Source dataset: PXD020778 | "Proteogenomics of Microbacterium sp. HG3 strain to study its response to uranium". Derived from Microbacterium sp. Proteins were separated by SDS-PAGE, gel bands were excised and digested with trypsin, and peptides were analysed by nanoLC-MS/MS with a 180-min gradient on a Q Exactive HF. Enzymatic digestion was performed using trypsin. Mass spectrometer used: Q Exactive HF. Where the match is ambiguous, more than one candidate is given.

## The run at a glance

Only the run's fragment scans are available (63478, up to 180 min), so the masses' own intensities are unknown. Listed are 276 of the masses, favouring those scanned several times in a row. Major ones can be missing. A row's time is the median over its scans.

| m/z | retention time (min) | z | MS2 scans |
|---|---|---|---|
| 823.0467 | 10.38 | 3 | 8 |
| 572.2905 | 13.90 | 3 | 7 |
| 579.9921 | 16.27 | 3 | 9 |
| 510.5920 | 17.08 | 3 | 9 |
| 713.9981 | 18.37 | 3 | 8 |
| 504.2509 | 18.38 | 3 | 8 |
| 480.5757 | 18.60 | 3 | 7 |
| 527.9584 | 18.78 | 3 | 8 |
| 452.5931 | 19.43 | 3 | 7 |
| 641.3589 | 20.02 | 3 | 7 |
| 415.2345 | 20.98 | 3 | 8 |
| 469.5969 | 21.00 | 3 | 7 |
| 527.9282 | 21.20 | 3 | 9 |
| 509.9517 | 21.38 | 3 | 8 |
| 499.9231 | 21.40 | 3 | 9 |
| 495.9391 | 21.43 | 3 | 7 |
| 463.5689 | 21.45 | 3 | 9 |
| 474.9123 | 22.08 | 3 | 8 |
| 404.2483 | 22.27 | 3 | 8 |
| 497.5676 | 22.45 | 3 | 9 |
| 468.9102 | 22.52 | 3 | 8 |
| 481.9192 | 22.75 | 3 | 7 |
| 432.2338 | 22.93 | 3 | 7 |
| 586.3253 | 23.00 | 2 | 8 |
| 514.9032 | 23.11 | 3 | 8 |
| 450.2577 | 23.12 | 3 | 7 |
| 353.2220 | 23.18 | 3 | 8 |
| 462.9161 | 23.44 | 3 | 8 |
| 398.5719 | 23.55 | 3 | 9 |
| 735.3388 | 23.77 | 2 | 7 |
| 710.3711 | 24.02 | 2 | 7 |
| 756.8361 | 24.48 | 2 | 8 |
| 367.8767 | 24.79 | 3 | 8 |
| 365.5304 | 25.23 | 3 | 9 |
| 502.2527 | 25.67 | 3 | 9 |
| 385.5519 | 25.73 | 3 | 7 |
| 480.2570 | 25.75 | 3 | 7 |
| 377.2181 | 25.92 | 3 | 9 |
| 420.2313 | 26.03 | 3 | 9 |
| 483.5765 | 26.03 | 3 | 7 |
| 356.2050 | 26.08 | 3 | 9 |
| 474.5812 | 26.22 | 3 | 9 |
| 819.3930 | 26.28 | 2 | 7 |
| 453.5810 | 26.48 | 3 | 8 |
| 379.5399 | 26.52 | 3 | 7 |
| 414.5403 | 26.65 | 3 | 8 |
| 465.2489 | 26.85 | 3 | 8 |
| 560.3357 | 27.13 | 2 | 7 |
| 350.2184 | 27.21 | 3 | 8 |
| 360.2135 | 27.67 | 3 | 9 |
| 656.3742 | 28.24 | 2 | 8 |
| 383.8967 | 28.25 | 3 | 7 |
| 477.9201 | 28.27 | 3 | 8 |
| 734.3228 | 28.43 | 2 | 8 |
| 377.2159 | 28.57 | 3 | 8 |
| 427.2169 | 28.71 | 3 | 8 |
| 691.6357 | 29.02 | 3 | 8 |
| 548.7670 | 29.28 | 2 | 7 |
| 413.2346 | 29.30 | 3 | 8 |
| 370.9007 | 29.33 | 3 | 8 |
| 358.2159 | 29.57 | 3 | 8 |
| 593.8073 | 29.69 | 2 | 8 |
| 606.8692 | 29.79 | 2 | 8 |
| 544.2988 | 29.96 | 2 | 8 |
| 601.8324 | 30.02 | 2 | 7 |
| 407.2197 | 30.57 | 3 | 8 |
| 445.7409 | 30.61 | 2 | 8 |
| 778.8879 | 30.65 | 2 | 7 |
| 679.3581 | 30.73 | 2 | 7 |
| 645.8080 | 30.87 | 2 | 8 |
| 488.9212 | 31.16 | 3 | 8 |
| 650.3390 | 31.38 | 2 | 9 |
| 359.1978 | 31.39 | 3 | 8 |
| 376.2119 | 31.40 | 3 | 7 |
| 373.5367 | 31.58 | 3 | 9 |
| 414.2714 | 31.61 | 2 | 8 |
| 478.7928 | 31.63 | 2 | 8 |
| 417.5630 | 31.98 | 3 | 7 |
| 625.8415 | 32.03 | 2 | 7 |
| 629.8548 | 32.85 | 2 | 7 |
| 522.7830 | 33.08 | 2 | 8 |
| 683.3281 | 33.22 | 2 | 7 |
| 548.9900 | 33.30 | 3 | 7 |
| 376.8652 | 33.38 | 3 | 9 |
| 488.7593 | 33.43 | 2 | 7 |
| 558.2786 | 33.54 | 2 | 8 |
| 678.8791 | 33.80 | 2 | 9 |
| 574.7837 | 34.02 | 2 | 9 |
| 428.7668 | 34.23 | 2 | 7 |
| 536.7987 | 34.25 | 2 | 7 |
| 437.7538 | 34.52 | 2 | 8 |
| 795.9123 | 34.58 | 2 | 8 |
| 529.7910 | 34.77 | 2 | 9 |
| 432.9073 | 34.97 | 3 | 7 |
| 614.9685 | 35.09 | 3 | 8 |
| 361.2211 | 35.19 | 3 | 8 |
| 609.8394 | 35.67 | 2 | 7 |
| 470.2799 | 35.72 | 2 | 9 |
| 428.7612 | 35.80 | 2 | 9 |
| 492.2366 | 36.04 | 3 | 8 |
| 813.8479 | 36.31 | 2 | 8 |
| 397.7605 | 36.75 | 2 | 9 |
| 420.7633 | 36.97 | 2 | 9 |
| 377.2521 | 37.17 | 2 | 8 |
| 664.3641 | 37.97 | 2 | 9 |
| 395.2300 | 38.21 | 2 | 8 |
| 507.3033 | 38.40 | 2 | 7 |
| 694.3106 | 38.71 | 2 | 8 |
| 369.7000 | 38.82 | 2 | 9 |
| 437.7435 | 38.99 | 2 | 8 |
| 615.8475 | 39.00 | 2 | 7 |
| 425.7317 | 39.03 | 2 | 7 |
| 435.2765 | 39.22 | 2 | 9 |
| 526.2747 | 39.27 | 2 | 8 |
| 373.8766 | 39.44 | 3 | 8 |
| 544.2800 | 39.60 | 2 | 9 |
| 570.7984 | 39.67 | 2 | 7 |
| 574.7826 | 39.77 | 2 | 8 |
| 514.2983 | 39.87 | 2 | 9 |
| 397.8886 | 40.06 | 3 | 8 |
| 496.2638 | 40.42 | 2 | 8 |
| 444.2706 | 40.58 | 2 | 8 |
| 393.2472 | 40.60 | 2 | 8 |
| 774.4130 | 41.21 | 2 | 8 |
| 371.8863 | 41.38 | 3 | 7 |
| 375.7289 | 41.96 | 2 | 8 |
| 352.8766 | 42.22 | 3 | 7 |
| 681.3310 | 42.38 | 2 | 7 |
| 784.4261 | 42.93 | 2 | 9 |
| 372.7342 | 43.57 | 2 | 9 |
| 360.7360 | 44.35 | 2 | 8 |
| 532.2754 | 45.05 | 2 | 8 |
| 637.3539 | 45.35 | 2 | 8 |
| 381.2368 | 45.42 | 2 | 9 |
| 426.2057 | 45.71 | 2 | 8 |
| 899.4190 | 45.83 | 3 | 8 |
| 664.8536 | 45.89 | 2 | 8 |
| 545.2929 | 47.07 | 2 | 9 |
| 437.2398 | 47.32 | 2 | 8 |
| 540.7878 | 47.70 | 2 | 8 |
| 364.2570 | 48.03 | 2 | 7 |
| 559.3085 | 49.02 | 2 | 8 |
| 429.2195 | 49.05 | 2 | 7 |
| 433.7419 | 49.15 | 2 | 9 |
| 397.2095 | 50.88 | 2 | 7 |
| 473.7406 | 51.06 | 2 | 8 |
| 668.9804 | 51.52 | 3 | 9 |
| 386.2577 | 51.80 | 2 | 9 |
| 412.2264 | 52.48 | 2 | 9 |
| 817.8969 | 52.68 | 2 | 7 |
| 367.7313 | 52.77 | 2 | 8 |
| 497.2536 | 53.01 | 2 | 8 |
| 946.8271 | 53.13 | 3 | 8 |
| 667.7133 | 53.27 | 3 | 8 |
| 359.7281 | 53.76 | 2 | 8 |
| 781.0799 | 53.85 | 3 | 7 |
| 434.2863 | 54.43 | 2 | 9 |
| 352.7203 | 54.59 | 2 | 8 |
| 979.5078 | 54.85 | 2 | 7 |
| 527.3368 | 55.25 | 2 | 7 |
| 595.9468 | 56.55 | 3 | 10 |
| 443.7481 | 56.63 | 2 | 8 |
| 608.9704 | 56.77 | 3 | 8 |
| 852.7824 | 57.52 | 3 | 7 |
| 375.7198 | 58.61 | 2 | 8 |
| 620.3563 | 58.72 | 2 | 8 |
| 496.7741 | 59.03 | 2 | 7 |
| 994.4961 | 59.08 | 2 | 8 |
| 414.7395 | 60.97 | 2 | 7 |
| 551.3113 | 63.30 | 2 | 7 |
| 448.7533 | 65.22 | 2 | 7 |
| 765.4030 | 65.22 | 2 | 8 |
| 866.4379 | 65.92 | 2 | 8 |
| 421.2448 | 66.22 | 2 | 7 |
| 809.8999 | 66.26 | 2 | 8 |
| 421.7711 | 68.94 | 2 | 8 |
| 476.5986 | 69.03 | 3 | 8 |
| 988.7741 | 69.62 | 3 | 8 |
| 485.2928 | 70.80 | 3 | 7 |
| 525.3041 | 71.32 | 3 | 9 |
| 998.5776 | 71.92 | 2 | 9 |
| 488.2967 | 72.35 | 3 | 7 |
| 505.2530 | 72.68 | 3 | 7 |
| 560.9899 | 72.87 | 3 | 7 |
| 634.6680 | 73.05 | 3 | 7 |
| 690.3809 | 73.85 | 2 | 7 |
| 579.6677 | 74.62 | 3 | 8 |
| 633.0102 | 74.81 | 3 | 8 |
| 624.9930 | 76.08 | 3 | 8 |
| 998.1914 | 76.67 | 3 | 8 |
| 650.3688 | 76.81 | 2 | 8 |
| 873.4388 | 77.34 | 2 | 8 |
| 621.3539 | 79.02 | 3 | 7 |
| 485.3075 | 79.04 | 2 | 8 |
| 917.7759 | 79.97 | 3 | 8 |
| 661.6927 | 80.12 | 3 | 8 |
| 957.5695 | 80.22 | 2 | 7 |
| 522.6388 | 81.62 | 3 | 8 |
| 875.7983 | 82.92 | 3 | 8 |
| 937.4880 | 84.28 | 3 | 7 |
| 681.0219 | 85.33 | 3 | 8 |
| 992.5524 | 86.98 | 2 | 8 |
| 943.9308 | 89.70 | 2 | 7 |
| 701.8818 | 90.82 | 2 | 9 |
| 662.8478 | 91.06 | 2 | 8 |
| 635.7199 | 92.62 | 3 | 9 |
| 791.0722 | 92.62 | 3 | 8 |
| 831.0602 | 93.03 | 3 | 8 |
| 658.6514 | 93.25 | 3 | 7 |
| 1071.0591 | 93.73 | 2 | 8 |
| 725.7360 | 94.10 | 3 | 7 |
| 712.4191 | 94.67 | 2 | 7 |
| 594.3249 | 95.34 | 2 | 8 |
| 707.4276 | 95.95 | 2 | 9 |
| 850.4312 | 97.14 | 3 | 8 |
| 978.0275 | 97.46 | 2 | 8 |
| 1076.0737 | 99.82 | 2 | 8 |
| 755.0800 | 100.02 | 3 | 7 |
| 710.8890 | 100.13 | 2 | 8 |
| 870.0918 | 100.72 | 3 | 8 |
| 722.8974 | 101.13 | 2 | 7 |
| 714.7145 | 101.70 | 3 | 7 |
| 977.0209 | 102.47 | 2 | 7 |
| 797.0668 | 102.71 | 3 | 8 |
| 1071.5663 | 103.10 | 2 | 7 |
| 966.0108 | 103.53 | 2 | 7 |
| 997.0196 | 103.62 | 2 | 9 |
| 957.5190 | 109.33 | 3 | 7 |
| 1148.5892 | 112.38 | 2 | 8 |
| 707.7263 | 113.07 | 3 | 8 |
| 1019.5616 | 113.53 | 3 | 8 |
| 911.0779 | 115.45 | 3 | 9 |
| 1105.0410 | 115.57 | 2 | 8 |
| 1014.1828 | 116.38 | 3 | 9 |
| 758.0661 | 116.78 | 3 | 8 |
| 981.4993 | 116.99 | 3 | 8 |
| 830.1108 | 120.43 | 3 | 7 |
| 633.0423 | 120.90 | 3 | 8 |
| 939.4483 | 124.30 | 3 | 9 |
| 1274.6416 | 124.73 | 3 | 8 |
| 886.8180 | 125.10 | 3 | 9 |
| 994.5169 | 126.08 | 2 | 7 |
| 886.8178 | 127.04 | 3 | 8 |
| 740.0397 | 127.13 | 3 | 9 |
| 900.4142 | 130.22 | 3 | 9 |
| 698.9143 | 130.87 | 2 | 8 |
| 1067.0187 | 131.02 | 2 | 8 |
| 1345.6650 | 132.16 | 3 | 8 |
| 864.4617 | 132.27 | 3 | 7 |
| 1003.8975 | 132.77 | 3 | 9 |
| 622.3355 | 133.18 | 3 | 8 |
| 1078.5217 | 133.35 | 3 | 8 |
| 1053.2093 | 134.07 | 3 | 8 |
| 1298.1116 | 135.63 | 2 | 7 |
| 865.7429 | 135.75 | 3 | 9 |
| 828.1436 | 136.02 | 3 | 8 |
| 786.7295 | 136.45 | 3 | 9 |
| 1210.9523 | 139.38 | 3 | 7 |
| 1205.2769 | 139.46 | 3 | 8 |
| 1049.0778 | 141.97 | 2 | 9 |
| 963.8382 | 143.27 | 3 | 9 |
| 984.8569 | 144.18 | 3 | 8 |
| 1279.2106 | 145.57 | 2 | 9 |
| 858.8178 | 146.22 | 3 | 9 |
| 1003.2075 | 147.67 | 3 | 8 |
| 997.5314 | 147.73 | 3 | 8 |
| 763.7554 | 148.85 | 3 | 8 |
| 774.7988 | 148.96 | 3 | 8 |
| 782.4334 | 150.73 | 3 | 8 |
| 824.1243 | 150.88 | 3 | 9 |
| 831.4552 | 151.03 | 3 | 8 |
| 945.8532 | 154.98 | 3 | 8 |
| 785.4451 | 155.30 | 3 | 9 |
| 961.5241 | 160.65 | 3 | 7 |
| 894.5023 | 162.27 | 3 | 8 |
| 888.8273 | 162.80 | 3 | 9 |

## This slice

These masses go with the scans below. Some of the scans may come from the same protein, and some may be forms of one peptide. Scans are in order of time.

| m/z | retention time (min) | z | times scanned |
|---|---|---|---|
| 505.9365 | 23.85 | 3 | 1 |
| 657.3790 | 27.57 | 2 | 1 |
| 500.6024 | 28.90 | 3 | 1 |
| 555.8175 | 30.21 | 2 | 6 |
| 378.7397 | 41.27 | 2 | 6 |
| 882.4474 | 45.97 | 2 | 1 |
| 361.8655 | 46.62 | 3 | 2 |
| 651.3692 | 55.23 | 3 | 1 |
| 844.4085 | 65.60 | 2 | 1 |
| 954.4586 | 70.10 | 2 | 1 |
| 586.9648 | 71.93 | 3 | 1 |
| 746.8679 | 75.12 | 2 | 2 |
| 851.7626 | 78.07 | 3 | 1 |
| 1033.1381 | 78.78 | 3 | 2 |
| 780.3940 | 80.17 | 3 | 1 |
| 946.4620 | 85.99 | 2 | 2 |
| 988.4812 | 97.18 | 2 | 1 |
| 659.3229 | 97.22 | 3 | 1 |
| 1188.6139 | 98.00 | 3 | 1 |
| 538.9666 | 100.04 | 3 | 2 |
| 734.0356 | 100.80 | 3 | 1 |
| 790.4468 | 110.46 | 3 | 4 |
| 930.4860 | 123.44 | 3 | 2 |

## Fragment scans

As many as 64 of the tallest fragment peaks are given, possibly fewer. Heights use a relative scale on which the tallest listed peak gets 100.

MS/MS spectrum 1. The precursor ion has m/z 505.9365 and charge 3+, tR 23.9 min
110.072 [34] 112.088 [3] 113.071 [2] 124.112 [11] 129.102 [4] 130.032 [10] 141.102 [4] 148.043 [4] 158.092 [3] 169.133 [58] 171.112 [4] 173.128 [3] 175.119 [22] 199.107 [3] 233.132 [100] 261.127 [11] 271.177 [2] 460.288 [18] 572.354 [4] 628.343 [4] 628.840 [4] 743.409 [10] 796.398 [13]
Peptide: M[+15.9949]LPTGTRPADATLR, 90%
Annotated peaks:
110.072 [34](none) 112.088 [3](immonium R-NH3) 113.071 [2](none) 124.112 [11](none) 129.102 [4](none) 130.032 [10](none) 141.102 [4](none) 148.043 [4](none) 158.092 [3](y1-NH3) 169.133 [58](none) 171.112 [4](int PT-CO) 173.128 [3](none) 175.119 [22](y1) 199.107 [3](int PT) 233.132 [100](a2) 261.127 [11](b2) 271.177 [2](y2-NH3) 460.288 [18](y4) 572.354 [4](none) 628.343 [4](y12(2+)) 628.840 [4](y12(2+)+i) 743.409 [10](y7) 796.398 [13](none)

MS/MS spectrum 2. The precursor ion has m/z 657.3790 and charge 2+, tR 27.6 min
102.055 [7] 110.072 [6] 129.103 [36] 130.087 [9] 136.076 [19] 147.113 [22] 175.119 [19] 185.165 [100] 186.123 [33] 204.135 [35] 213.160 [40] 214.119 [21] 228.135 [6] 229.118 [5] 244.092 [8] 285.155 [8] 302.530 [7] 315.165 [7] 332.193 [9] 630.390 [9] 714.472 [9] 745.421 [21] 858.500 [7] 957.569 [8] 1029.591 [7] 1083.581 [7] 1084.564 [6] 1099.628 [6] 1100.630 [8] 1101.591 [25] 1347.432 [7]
Peptide: LVENIDKAVQGK, 90%
Protein: MoxR-like ATPase (MLI01_16150, A0A4Y4B8H6, Microbacterium maritypicum)
Annotated peaks:
102.055 [7](immonium E) 110.072 [6](none) 129.103 [36](y1-H2O) 130.087 [9](y1-NH3) 136.076 [19](none) 147.113 [22](y1) 175.119 [19](none) 185.165 [100](a2) 186.123 [33](y2-H2O) 204.135 [35](y2) 213.160 [40](b2) 214.119 [21](none) 228.135 [6](int NI) 229.118 [5](int VE) 244.092 [8](int EN) 285.155 [8](int VQG) 302.530 [7](none) 315.165 [7](y3-NH3) 332.193 [9](y3) 630.390 [9](y6) 714.472 [9](none) 745.421 [21](y7) 858.500 [7](y8) 957.569 [8](none) 1029.591 [7](none) 1083.581 [7](y10-H2O) 1084.564 [6](y10-NH3) 1099.628 [6](none) 1100.630 [8](none) 1101.591 [25](y10) 1347.432 [7](none)

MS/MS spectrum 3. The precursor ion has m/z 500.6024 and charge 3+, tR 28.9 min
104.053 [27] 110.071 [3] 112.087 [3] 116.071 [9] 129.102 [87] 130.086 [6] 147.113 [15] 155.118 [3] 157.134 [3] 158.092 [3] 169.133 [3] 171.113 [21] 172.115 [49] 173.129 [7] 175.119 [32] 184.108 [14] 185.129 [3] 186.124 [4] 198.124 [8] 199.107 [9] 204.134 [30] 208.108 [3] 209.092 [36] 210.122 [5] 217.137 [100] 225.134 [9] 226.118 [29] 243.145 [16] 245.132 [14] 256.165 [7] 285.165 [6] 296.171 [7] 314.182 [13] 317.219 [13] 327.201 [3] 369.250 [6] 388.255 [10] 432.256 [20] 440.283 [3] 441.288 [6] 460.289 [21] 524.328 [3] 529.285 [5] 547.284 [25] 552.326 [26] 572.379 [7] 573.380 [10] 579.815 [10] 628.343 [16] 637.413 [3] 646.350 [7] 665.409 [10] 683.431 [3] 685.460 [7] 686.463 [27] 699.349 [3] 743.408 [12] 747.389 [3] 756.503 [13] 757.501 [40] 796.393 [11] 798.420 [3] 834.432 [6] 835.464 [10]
Compared with scan 1, the neutral mass is about 16.00 Da lighter. Shared peaks include that scan's y1, y4, y7 and y12(2+). Shifted by that mass: scan 1's b2 to 245.132.
Peptide: MLPTGTRPADATLR, 90%
Annotated peaks:
104.053 [27](immonium M) 110.071 [3](none) 112.087 [3](immonium R-NH3) 116.071 [9](none) 129.102 [87](none) 130.086 [6](none) 147.113 [15](none) 155.118 [3](none) 157.134 [3](none) 158.092 [3](y1-NH3) 169.133 [3](none) 171.113 [21](none) 172.115 [49](none) 173.129 [7](none) 175.119 [32](y1) 184.108 [14](none) 185.129 [3](none) 186.124 [4](y3-H2O(2+)) 198.124 [8](none) 199.107 [9](none) 204.134 [30](none) 208.108 [3](none) 209.092 [36](none) 210.122 [5](none) 217.137 [100](a2) 225.134 [9](none) 226.118 [29](none) 243.145 [16](none) 245.132 [14](b2) 256.165 [7](none) 285.165 [6](none) 296.171 [7](none) 314.182 [13](none) 317.219 [13](none) 327.201 [3](none) 369.250 [6](none) 388.255 [10](none) 432.256 [20](none) 440.283 [3](none) 441.288 [6](none) 460.289 [21](y4) 524.328 [3](none) 529.285 [5](y10(2+)) 547.284 [25](b11-H2O(2+)) 552.326 [26](none) 572.379 [7](none) 573.380 [10](none) 579.815 [10](y11(2+)) 628.343 [16](y12(2+)) 637.413 [3](none) 646.350 [7](y6) 665.409 [10](none) 683.431 [3](none) 685.460 [7](none) 686.463 [27](none) 699.349 [3](none) 743.408 [12](y7) 747.389 [3](none) 756.503 [13](none) 757.501 [40](none) 796.393 [11](none) 798.420 [3](none) 834.432 [6](none) 835.464 [10](none)
Further peaks fit a co-eluting peptide: NKALAIALGK [z=2] - 147.113 is y1, 204.134 is y2, 243.145 is b2, 314.182 is b3, 317.219 is y3, 388.255 is y4, 572.379 is y6, 685.460 is y7

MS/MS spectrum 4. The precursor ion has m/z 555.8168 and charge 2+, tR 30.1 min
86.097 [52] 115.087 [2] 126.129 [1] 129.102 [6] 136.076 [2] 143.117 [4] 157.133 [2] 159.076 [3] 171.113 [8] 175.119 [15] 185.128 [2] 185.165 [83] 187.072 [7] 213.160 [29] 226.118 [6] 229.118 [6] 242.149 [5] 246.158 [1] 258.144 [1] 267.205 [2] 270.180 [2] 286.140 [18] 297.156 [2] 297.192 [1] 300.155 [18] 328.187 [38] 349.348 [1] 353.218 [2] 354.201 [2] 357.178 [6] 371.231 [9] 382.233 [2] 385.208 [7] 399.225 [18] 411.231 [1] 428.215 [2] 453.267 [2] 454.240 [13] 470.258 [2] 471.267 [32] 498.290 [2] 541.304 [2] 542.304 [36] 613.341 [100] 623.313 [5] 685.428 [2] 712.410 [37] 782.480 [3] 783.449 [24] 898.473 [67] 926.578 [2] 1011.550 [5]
Peptide: VLDAVAAPQAR, 99%
Protein: MoxR-like ATPase (MLI01_16150, A0A4Y4B8H6, Microbacterium maritypicum)
Annotated peaks:
86.097 [52](immonium L/I) 115.087 [2](none) 126.129 [1](none) 129.102 [6](none) 136.076 [2](none) 143.117 [4](int AV-CO) 157.133 [2](none) 159.076 [3](int DA-CO) 171.113 [8](int AV) 175.119 [15](y1) 185.128 [2](none) 185.165 [83](a2) 187.072 [7](int DA) 213.160 [29](b2) 226.118 [6](int PQ) 229.118 [6](int LD) 242.149 [5](int AVA) 246.158 [1](y2) 258.144 [1](none) 267.205 [2](none) 270.180 [2](none) 286.140 [18](int DAV) 297.156 [2](int APQ) 297.192 [1](none) 300.155 [18](int LDA) 328.187 [38](b3) 349.348 [1](none) 353.218 [2](none) 354.201 [2](none) 357.178 [6](int DAVA) 371.231 [9](a4) 382.233 [2](none) 385.208 [7](none) 399.225 [18](b4) 411.231 [1](none) 428.215 [2](none) 453.267 [2](none) 454.240 [13](y4-NH3) 470.258 [2](none) 471.267 [32](y4) 498.290 [2](b5) 541.304 [2](none) 542.304 [36](y5) 613.341 [100](y6) 623.313 [5](none) 685.428 [2](none) 712.410 [37](y7) 782.480 [3](none) 783.449 [24](y8) 898.473 [67](y9) 926.578 [2](none) 1011.550 [5](y10)

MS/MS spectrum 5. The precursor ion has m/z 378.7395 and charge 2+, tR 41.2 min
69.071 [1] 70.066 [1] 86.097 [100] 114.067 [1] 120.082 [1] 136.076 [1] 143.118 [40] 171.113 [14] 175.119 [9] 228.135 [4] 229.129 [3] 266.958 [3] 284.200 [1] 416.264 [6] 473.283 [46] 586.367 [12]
Peptide: GLIGGLAR, 90%; or VALGAVAR, 5%
Different peptides fit this precursor.
Annotated peaks (best match):
69.071 [1](none) 70.066 [1](none) 86.097 [100](immonium L/I) 114.067 [1](none) 120.082 [1](none) 136.076 [1](none) 143.118 [40](a2) 171.113 [14](b2) 175.119 [9](y1) 228.135 [4](int IGG) 229.129 [3](y2-NH3) 266.958 [3](none) 284.200 [1](b3) 416.264 [6](y4) 473.283 [46](y5) 586.367 [12](y6)

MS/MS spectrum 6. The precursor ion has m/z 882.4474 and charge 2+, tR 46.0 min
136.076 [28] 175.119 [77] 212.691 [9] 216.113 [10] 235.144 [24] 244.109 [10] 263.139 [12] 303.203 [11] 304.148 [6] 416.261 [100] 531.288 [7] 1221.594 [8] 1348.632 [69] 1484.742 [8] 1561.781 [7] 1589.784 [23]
Peptide: YVAELAEATREDGAIR, 90%
Protein: MoxR-like ATPase (MLI01_16150, A0A4Y4B8H6, Microbacterium maritypicum)
Annotated peaks:
136.076 [28](immonium Y) 175.119 [77](y1) 212.691 [9](none) 216.113 [10](none) 235.144 [24](a2) 244.109 [10](none) 263.139 [12](b2) 303.203 [11](none) 304.148 [6](none) 416.261 [100](y4) 531.288 [7](y5) 1221.594 [8](none) 1348.632 [69](b12) 1484.742 [8](y14-NH3) 1561.781 [7](a15) 1589.784 [23](b15)

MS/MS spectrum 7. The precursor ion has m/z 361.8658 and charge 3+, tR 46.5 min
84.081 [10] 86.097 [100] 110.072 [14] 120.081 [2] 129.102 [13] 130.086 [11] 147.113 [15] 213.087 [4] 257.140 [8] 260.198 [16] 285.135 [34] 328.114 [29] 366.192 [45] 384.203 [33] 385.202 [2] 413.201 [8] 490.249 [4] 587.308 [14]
Peptide: HFVLPDDIK, 99%
Protein: MoxR-like ATPase (MLI01_16150, A0A4Y4B8H6, Microbacterium maritypicum)
Annotated peaks:
84.081 [10](immonium K-NH3) 86.097 [100](immonium L/I) 110.072 [14](immonium H) 120.081 [2](immonium F) 129.102 [13](y1-H2O) 130.086 [11](y1-NH3) 147.113 [15](y1) 213.087 [4](int PD) 257.140 [8](a2) 260.198 [16](y2) 285.135 [34](b2) 328.114 [29](int PDD) 366.192 [45](b3-H2O) 384.203 [33](b3) 385.202 [2](none) 413.201 [8](none) 490.249 [4](y4) 587.308 [14](y5)

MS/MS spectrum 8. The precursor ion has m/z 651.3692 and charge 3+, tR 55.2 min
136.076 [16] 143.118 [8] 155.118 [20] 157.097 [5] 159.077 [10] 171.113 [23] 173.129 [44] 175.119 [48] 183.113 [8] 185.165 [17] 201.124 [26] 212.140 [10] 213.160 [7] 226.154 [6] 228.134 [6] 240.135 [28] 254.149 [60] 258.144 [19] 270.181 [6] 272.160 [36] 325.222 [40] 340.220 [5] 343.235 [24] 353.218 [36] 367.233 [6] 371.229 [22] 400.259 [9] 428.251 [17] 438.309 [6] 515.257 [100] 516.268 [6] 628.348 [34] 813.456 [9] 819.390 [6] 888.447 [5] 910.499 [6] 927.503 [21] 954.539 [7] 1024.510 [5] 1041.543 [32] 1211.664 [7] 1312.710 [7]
Peptide: LGTVLGVTGINNGKLPQDR, 99%
Annotated peaks:
136.076 [16](none) 143.118 [8](a2) 155.118 [20](none) 157.097 [5](int GV) 159.077 [10](int GT) 171.113 [23](b2) 173.129 [44](int TV-CO) 175.119 [48](y1) 183.113 [8](int TV-H2O) 185.165 [17](int VL-CO) 201.124 [26](int TV) 212.140 [10](none) 213.160 [7](int VL) 226.154 [6](none) 228.134 [6](int IN) 240.135 [28](int GTV-H2O) 254.149 [60](b3-H2O) 258.144 [19](int GTV) 270.181 [6](int VLG) 272.160 [36](b3) 325.222 [40](none) 340.220 [5](none) 343.235 [24](a4) 353.218 [36](b4-H2O) 367.233 [6](none) 371.229 [22](b4) 400.259 [9](none) 428.251 [17](none) 438.309 [6](none) 515.257 [100](y4) 516.268 [6](none) 628.348 [34](y5) 813.456 [9](y7) 819.390 [6](none) 888.447 [5](none) 910.499 [6](none) 927.503 [21](y8) 954.539 [7](none) 1024.510 [5](y9-NH3) 1041.543 [32](y9) 1211.664 [7](none) 1312.710 [7](none)

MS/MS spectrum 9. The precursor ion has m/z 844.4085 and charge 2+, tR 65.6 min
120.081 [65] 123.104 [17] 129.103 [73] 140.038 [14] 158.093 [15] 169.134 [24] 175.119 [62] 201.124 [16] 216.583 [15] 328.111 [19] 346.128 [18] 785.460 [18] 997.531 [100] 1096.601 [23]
Peptide: DTEVM[+15.9949]VPDEPAVTIR, 90%
Annotated peaks:
120.081 [65](none) 123.104 [17](none) 129.103 [73](none) 140.038 [14](none) 158.093 [15](y1-NH3) 169.134 [24](none) 175.119 [62](y1) 201.124 [16](int VT) 216.583 [15](none) 328.111 [19](b3-H2O) 346.128 [18](b3) 785.460 [18](y7) 997.531 [100](y9) 1096.601 [23](y10)

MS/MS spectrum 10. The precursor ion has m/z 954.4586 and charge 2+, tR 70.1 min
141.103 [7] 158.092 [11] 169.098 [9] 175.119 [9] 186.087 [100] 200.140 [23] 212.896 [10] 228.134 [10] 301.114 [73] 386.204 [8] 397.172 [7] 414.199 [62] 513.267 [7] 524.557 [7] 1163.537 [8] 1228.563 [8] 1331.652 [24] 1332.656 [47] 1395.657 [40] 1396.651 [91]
Peptide: NADLVPAPATSFDDM[+15.9949]ISK, 60%
Annotated peaks:
141.103 [7](int PA-CO) 158.092 [11](a2) 169.098 [9](int PA) 175.119 [9](none) 186.087 [100](b2) 200.140 [23](none) 212.896 [10](none) 228.134 [10](none) 301.114 [73](b3) 386.204 [8](a4) 397.172 [7](b4-NH3) 414.199 [62](b4) 513.267 [7](b5) 524.557 [7](none) 1163.537 [8](none) 1228.563 [8](none) 1331.652 [24](y13-CH4SO) 1332.656 [47](none) 1395.657 [40](y13) 1396.651 [91](none)

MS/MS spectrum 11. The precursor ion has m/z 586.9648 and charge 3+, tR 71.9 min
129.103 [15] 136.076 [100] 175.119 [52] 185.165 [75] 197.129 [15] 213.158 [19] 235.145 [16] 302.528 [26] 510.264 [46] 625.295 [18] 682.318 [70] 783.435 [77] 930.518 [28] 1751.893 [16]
Peptide: IVTRPTDFFGDTFSR, 99%
Annotated peaks:
129.103 [15](none) 136.076 [100](none) 175.119 [52](y1) 185.165 [75](a2) 197.129 [15](none) 213.158 [19](b2) 235.145 [16](none) 302.528 [26](none) 510.264 [46](y4) 625.295 [18](y5) 682.318 [70](y6) 783.435 [77](b7) 930.518 [28](b8) 1751.893 [16](none)

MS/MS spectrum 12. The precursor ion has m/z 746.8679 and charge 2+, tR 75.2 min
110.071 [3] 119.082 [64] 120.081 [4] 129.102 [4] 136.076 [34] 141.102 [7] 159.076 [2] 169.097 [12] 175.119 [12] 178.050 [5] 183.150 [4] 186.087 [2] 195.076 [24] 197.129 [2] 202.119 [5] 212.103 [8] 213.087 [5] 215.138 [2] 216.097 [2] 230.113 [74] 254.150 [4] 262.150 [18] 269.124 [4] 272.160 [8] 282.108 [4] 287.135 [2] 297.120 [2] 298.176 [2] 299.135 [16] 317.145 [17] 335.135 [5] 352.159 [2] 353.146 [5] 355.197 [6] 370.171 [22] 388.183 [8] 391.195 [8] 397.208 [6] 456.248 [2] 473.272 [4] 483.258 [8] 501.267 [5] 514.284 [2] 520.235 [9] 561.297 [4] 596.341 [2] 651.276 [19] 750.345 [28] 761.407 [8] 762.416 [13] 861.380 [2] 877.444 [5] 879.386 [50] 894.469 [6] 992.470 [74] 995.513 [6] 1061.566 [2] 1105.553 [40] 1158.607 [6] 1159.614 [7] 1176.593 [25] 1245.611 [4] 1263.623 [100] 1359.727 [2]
Peptide: TQSALLEVMEESR, 99%
Protein: MoxR-like ATPase (MLI01_16150, A0A4Y4B8H6, Microbacterium maritypicum)
Annotated peaks:
110.071 [3](none) 119.082 [64](none) 120.081 [4](none) 129.102 [4](none) 136.076 [34](none) 141.102 [7](none) 159.076 [2](int SA) 169.097 [12](none) 175.119 [12](y1) 178.050 [5](none) 183.150 [4](none) 186.087 [2](none) 195.076 [24](none) 197.129 [2](none) 202.119 [5](a2) 212.103 [8](b2-H2O) 213.087 [5](b2-NH3) 215.138 [2](none) 216.097 [2](int QS) 230.113 [74](b2) 254.150 [4](int SAL-H2O) 262.150 [18](y2) 269.124 [4](int QSA-H2O) 272.160 [8](int SAL) 282.108 [4](none) 287.135 [2](int QSA) 297.120 [2](none) 298.176 [2](none) 299.135 [16](b3-H2O) 317.145 [17](b3) 335.135 [5](none) 352.159 [2](none) 353.146 [5](none) 355.197 [6](none) 370.171 [22](b4-H2O) 388.183 [8](b4) 391.195 [8](y3) 397.208 [6](none) 456.248 [2](none) 473.272 [4](a5) 483.258 [8](b5-H2O) 501.267 [5](b5) 514.284 [2](none) 520.235 [9](y4) 561.297 [4](none) 596.341 [2](b6-H2O) 651.276 [19](y5) 750.345 [28](y6) 761.407 [8](none) 762.416 [13](none) 861.380 [2](y7-H2O) 877.444 [5](none) 879.386 [50](y7) 894.469 [6](none) 992.470 [74](y8) 995.513 [6](none) 1061.566 [2](none) 1105.553 [40](y9) 1158.607 [6](none) 1159.614 [7](none) 1176.593 [25](y10) 1245.611 [4](y11-H2O) 1263.623 [100](y11) 1359.727 [2](none)
Further peaks fit a co-eluting peptide: VSGAQVHTVPGPITGYLSGLER [z=3] - 561.297 is y5, 894.469 is y8, 995.513 is y9, 1359.727 is y13

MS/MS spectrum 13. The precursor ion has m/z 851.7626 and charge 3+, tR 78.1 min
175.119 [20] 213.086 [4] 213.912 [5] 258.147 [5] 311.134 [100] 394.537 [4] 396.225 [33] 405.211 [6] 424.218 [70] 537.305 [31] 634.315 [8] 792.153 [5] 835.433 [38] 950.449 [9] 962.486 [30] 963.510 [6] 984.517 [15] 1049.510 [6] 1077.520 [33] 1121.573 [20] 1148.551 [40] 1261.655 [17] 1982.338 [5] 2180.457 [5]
Peptide: SGLADGLRVDHPDGLVDPTGYLER as its M+1 isotope, 90%
Annotated peaks:
175.119 [20](y1) 213.086 [4](none) 213.912 [5](none) 258.147 [5](b3) 311.134 [100](none) 394.537 [4](none) 396.225 [33](none) 405.211 [6](none) 424.218 [70](none) 537.305 [31](none) 634.315 [8](none) 792.153 [5](none) 835.433 [38](y7) 950.449 [9](y8) 962.486 [30](none) 963.510 [6](none) 984.517 [15](b10) 1049.510 [6](y9) 1077.520 [33](none) 1121.573 [20](b11) 1148.551 [40](none) 1261.655 [17](none) 1982.338 [5](none) 2180.457 [5](none)

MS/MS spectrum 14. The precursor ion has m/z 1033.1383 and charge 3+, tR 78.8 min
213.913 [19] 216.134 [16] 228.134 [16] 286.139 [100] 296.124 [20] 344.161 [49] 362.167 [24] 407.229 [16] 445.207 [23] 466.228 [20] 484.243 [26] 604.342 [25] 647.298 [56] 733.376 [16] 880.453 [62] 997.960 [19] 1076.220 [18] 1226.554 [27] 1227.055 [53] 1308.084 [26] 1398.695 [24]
Peptide: IGDPTYTEQVFDDGSGTRYDFEGATISR, 60%
Annotated peaks:
213.913 [19](none) 216.134 [16](none) 228.134 [16](int QV) 286.139 [100](b3) 296.124 [20](none) 344.161 [49](none) 362.167 [24](none) 407.229 [16](none) 445.207 [23](none) 466.228 [20](b5-H2O) 484.243 [26](b5) 604.342 [25](y6) 647.298 [56](b6) 733.376 [16](y7) 880.453 [62](y8) 997.960 [19](none) 1076.220 [18](none) 1226.554 [27](none) 1227.055 [53](none) 1308.084 [26](none) 1398.695 [24](none)

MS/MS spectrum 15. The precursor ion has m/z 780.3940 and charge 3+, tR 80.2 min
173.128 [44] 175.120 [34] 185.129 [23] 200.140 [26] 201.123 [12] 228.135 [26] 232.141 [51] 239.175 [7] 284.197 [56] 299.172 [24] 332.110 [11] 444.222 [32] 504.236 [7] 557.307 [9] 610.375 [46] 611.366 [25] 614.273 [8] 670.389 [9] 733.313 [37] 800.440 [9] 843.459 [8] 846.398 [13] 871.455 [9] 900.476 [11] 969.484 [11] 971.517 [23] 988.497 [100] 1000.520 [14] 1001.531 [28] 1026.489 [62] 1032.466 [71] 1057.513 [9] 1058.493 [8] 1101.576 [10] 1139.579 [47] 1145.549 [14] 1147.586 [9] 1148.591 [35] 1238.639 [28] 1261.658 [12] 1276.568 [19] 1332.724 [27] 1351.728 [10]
Peptide: TVGDTHGREVLAMATELLPDGR as its M+1 isotope, 90%
Annotated peaks:
173.128 [44](a2) 175.120 [34](y1) 185.129 [23](none) 200.140 [26](none) 201.123 [12](b2) 228.135 [26](none) 232.141 [51](y2) 239.175 [7](none) 284.197 [56](int VLA) 299.172 [24](none) 332.110 [11](none) 444.222 [32](y4) 504.236 [7](none) 557.307 [9](y5) 610.375 [46](none) 611.366 [25](none) 614.273 [8](none) 670.389 [9](y6) 733.313 [37](none) 800.440 [9](none) 843.459 [8](none) 846.398 [13](none) 871.455 [9](none) 900.476 [11](y8) 969.484 [11](none) 971.517 [23](y9) 988.497 [100](none) 1000.520 [14](none) 1001.531 [28](none) 1026.489 [62](none) 1032.466 [71](none) 1057.513 [9](none) 1058.493 [8](none) 1101.576 [10](none) 1139.579 [47](none) 1145.549 [14](none) 1147.586 [9](b11-H2O) 1148.591 [35](b11-NH3) 1238.639 [28](none) 1261.658 [12](none) 1276.568 [19](none) 1332.724 [27](none) 1351.728 [10](none)

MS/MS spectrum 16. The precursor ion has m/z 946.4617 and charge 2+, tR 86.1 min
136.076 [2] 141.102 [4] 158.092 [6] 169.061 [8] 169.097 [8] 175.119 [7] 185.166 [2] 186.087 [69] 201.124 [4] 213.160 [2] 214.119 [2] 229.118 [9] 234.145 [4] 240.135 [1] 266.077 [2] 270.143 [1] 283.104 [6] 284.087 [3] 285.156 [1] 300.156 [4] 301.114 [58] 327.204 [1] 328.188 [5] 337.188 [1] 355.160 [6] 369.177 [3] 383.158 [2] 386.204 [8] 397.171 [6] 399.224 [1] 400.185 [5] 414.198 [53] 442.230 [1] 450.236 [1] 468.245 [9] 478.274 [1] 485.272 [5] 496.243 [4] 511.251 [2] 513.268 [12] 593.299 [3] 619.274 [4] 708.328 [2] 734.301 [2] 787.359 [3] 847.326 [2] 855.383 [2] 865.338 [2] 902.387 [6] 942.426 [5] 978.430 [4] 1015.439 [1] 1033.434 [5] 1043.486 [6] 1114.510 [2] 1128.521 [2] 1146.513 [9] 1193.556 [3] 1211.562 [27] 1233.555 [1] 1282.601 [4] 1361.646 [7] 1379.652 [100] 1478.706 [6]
Peptide: NADLVPAPATSFDDMISK, 99%
Annotated peaks:
136.076 [2](none) 141.102 [4](int PA-CO) 158.092 [6](a2) 169.061 [8](b2-NH3) 169.097 [8](int PA) 175.119 [7](none) 185.166 [2](int LV-CO) 186.087 [69](b2) 201.124 [4](int IS) 213.160 [2](int LV) 214.119 [2](none) 229.118 [9](int DL) 234.145 [4](y2) 240.135 [1](int APA) 266.077 [2](none) 270.143 [1](int PAT) 283.104 [6](b3-H2O) 284.087 [3](b3-NH3) 285.156 [1](none) 300.156 [4](int ADL) 301.114 [58](b3) 327.204 [1](none) 328.188 [5](int DLV) 337.188 [1](int PAPA) 355.160 [6](none) 369.177 [3](none) 383.158 [2](none) 386.204 [8](a4) 397.171 [6](b4-NH3) 399.224 [1](int ADLV) 400.185 [5](none) 414.198 [53](b4) 442.230 [1](none) 450.236 [1](none) 468.245 [9](none) 478.274 [1](y4) 485.272 [5](a5) 496.243 [4](b5-NH3) 511.251 [2](none) 513.268 [12](b5) 593.299 [3](y5) 619.274 [4](int PATSFD) 708.328 [2](y6) 734.301 [2](none) 787.359 [3](none) 847.326 [2](none) 855.383 [2](none) 865.338 [2](none) 902.387 [6](none) 942.426 [5](y8) 978.430 [4](none) 1015.439 [1](none) 1033.434 [5](none) 1043.486 [6](none) 1114.510 [2](y10) 1128.521 [2](none) 1146.513 [9](none) 1193.556 [3](y11-H2O) 1211.562 [27](y11) 1233.555 [1](none) 1282.601 [4](y12) 1361.646 [7](y13-H2O) 1379.652 [100](y13) 1478.706 [6](none)

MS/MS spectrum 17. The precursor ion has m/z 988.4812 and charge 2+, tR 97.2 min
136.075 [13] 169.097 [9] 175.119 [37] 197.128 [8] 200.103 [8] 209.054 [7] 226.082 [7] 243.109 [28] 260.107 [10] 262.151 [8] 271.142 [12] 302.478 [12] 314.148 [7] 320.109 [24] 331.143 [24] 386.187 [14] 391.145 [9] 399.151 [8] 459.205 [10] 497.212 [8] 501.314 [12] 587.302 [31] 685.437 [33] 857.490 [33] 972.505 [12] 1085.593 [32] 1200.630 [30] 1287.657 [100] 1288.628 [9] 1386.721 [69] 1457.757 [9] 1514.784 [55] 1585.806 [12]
Peptide: MGMAAGAVSDLDGDALAAALR, 99%
Annotated peaks:
136.075 [13](none) 169.097 [9](none) 175.119 [37](y1) 197.128 [8](none) 200.103 [8](int AAG) 209.054 [7](none) 226.082 [7](none) 243.109 [28](none) 260.107 [10](int GMA) 262.151 [8](none) 271.142 [12](int AAGA) 302.478 [12](none) 314.148 [7](none) 320.109 [24](b3) 331.143 [24](int GMAA) 386.187 [14](none) 391.145 [9](b4) 399.151 [8](none) 459.205 [10](none) 497.212 [8](none) 501.314 [12](y5) 587.302 [31](none) 685.437 [33](y7) 857.490 [33](y9) 972.505 [12](y10) 1085.593 [32](y11) 1200.630 [30](y12) 1287.657 [100](y13) 1288.628 [9](none) 1386.721 [69](y14) 1457.757 [9](y15) 1514.784 [55](y16) 1585.806 [12](y17)

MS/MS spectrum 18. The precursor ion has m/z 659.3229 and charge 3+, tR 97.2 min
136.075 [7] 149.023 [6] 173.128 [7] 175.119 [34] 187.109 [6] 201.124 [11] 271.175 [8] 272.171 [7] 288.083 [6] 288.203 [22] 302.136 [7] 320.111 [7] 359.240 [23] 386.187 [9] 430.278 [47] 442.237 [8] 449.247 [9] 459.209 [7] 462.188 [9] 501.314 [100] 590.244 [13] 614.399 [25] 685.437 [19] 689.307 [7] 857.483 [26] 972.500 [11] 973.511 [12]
The same neutral mass as scan 17, in a different charge state and at about the same time. Recurring here: scan 17's b3, y1, y5, y7, y9 and y10.
Peptide: MGMAAGAVSDLDGDALAAALR, 99%
Annotated peaks:
136.075 [7](none) 149.023 [6](none) 173.128 [7](none) 175.119 [34](y1) 187.109 [6](int VS) 201.124 [11](none) 271.175 [8](y2-NH3) 272.171 [7](none) 288.083 [6](int DGD) 288.203 [22](y2) 302.136 [7](int VSD) 320.111 [7](b3) 359.240 [23](y3) 386.187 [9](none) 430.278 [47](y4) 442.237 [8](none) 449.247 [9](none) 459.209 [7](none) 462.188 [9](b5) 501.314 [100](y5) 590.244 [13](b7) 614.399 [25](y6) 685.437 [19](y7) 689.307 [7](b8) 857.483 [26](y9) 972.500 [11](y10) 973.511 [12](y10+i)

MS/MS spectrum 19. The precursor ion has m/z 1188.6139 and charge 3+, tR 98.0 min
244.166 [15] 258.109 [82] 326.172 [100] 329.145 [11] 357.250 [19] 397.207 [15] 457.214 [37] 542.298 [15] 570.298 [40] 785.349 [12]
Peptide: DAAAPLDMLPAASPSLTTGGTAGAPEADRLAVTDLPK as its M+2 isotope, 60%
Annotated peaks:
244.166 [15](y2) 258.109 [82](b3) 326.172 [100](int PLD) 329.145 [11](b4) 357.250 [19](y3) 397.207 [15](int APLD) 457.214 [37](int PLDM) 542.298 [15](none) 570.298 [40](int PLDML) 785.349 [12](b8)

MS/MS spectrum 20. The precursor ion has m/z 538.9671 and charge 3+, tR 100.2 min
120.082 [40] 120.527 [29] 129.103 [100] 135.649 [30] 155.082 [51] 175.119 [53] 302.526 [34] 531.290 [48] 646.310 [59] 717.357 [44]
Peptide: GPIFASIVLADEINR, 90%
Protein: MoxR-like ATPase (MLI01_16150, A0A4Y4B8H6, Microbacterium maritypicum)
Annotated peaks:
120.082 [40](immonium F) 120.527 [29](none) 129.103 [100](none) 135.649 [30](none) 155.082 [51](b2) 175.119 [53](y1) 302.526 [34](none) 531.290 [48](y4) 646.310 [59](none) 717.357 [44](y6)

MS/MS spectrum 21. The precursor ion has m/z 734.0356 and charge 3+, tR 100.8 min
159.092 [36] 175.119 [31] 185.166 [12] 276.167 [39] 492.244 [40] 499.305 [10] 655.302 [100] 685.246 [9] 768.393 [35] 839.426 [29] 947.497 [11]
Peptide: AKWIAETFLDDAALYSETR, 90%
Annotated peaks:
159.092 [36](immonium W) 175.119 [31](y1) 185.166 [12](none) 276.167 [39](y2) 492.244 [40](y4) 499.305 [10](b4) 655.302 [100](y5) 685.246 [9](none) 768.393 [35](y6) 839.426 [29](y7) 947.497 [11](b8)

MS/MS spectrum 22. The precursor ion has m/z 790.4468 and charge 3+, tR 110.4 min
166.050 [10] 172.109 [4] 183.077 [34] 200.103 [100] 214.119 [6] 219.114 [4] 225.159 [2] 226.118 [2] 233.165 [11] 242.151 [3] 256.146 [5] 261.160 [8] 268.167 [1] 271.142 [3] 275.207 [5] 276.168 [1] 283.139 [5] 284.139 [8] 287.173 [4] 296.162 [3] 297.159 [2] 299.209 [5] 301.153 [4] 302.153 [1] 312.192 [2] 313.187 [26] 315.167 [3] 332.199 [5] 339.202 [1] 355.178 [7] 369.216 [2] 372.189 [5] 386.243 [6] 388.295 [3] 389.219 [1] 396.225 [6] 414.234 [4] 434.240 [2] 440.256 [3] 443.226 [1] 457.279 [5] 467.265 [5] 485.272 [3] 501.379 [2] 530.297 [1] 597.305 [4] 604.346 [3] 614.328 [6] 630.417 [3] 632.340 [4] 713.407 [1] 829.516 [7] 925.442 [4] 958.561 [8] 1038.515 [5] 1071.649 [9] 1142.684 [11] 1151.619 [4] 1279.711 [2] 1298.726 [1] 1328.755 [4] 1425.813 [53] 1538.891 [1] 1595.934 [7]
Peptide: AQLFASGVGLPWALEAQELLKK, 99%
Annotated peaks:
166.050 [10](none) 172.109 [4](a2) 183.077 [34](b2-NH3) 200.103 [100](b2) 214.119 [6](int GVG) 219.114 [4](int FA) 225.159 [2](none) 226.118 [2](none) 233.165 [11](int LF-CO) 242.151 [3](int QL) 256.146 [5](int PW-CO) 261.160 [8](int LF) 268.167 [1](int GLP) 271.142 [3](none) 275.207 [5](y2) 276.168 [1](none) 283.139 [5](none) 284.139 [8](int PW) 287.173 [4](none) 296.162 [3](b3-NH3) 297.159 [2](none) 299.209 [5](none) 301.153 [4](int SGVG) 302.153 [1](none) 312.192 [2](none) 313.187 [26](b3) 315.167 [3](int ASGV) 332.199 [5](int LFA) 339.202 [1](none) 355.178 [7](int PWA) 369.216 [2](none) 372.189 [5](none) 386.243 [6](none) 388.295 [3](y3) 389.219 [1](int QLF) 396.225 [6](none) 414.234 [4](none) 434.240 [2](none) 440.256 [3](none) 443.226 [1](b4-NH3) 457.279 [5](none) 467.265 [5](none) 485.272 [3](none) 501.379 [2](y4) 530.297 [1](none) 597.305 [4](int PWALE) 604.346 [3](none) 614.328 [6](none) 630.417 [3](y5) 632.340 [4](none) 713.407 [1](y12(2+)) 829.516 [7](y7) 925.442 [4](none) 958.561 [8](y8) 1038.515 [5](none) 1071.649 [9](y9) 1142.684 [11](y10) 1151.619 [4](none) 1279.711 [2](none) 1298.726 [1](none) 1328.755 [4](y11) 1425.813 [53](y12) 1538.891 [1](y13) 1595.934 [7](y14)

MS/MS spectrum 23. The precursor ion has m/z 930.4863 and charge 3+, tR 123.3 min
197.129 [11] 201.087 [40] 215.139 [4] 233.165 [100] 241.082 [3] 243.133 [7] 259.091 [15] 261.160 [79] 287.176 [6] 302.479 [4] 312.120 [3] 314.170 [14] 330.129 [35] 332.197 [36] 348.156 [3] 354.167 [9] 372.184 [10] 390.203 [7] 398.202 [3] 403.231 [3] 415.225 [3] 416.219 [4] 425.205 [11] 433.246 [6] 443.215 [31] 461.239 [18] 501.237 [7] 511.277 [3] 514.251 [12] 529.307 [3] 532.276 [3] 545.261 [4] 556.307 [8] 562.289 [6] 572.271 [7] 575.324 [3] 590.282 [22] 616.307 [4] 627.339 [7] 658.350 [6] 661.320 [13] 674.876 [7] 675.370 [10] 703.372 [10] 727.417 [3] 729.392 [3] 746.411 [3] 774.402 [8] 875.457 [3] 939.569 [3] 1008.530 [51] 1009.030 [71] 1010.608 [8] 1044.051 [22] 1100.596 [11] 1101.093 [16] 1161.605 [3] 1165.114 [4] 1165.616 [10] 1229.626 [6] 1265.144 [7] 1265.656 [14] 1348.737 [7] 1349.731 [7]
Peptide: FLAEELAPVAGEVDAVGRELYALNSR, 90%
Annotated peaks:
197.129 [11](int PV) 201.087 [40](int AE) 215.139 [4](int EL-CO) 233.165 [100](a2) 241.082 [3](int EE-H2O) 243.133 [7](int EL) 259.091 [15](int EE) 261.160 [79](b2) 287.176 [6](none) 302.479 [4](none) 312.120 [3](int AEE-H2O) 314.170 [14](int LAE) 330.129 [35](int AEE) 332.197 [36](b3) 348.156 [3](none) 354.167 [9](none) 372.184 [10](none) 390.203 [7](none) 398.202 [3](none) 403.231 [3](none) 415.225 [3](none) 416.219 [4](none) 425.205 [11](none) 433.246 [6](a4) 443.215 [31](int LAEE) 461.239 [18](b4) 501.237 [7](none) 511.277 [3](none) 514.251 [12](none) 529.307 [3](none) 532.276 [3](none) 545.261 [4](none) 556.307 [8](none) 562.289 [6](a5) 572.271 [7](b5-H2O) 575.324 [3](none) 590.282 [22](b5) 616.307 [4](none) 627.339 [7](none) 658.350 [6](none) 661.320 [13](none) 674.876 [7](y12(2+)) 675.370 [10](a6) 703.372 [10](b6) 727.417 [3](none) 729.392 [3](none) 746.411 [3](a7) 774.402 [8](b7) 875.457 [3](none) 939.569 [3](none) 1008.530 [51](y19(2+)) 1009.030 [71](y19(2+)+i) 1010.608 [8](none) 1044.051 [22](y20(2+)) 1100.596 [11](y21(2+)) 1101.093 [16](y21(2+)+i) 1161.605 [3](y10-NH3) 1165.114 [4](y22(2+)) 1165.616 [10](none) 1229.626 [6](y23(2+)) 1265.144 [7](y24(2+)) 1265.656 [14](y24(2+)+i) 1348.737 [7](y12) 1349.731 [7](y12+i)

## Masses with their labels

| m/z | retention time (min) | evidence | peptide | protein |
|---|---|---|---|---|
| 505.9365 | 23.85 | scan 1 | M[+15.9949]LPTGTRPADATLR | - |
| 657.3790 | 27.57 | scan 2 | LVENIDKAVQGK | MoxR-like ATPase (A0A4Y4B8H6) |
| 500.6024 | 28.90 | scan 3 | MLPTGTRPADATLR | - |
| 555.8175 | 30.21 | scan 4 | VLDAVAAPQAR | MoxR-like ATPase (A0A4Y4B8H6) |
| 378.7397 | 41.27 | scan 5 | GLIGGLAR | - |
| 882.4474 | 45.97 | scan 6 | YVAELAEATREDGAIR | MoxR-like ATPase (A0A4Y4B8H6) |
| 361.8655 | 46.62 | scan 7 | HFVLPDDIK | MoxR-like ATPase (A0A4Y4B8H6) |
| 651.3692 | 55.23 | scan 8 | LGTVLGVTGINNGKLPQDR | - |
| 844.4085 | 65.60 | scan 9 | DTEVM[+15.9949]VPDEPAVTIR | - |
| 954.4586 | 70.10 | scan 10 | NADLVPAPATSFDDM[+15.9949]ISK (uncertain) | - |
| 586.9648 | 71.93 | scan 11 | IVTRPTDFFGDTFSR | - |
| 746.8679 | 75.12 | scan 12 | TQSALLEVMEESR | MoxR-like ATPase (A0A4Y4B8H6) |
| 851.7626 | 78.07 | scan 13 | SGLADGLRVDHPDGLVDPTGYLER as its M+1 isotope | - |
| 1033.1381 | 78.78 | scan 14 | IGDPTYTEQVFDDGSGTRYDFEGATISR (uncertain) | - |
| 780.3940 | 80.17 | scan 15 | TVGDTHGREVLAMATELLPDGR as its M+1 isotope | - |
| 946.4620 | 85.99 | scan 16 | NADLVPAPATSFDDMISK | - |
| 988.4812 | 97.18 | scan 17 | MGMAAGAVSDLDGDALAAALR | - |
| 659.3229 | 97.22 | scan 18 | MGMAAGAVSDLDGDALAAALR | - |
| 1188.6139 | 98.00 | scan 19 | DAAAPLDMLPAASPSLTTGGTAGAPEADRLAVTDLPK as its M+2 isotope (uncertain) | - |
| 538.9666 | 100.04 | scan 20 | GPIFASIVLADEINR | MoxR-like ATPase (A0A4Y4B8H6) |
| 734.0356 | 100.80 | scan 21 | AKWIAETFLDDAALYSETR | - |
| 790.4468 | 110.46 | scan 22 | AQLFASGVGLPWALEAQELLKK | - |
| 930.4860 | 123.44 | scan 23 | FLAEELAPVAGEVDAVGRELYALNSR | - |

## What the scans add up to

- Scans 2, 4, 6, 7, 12 and 20: 6 peptides of MoxR-like ATPase (MLI01_16150, A0A4Y4B8H6, Microbacterium maritypicum). These scans cover residues 18-29, 103-117, 122-134, 231-246, 271-279 and 310-320 of its 323 residues.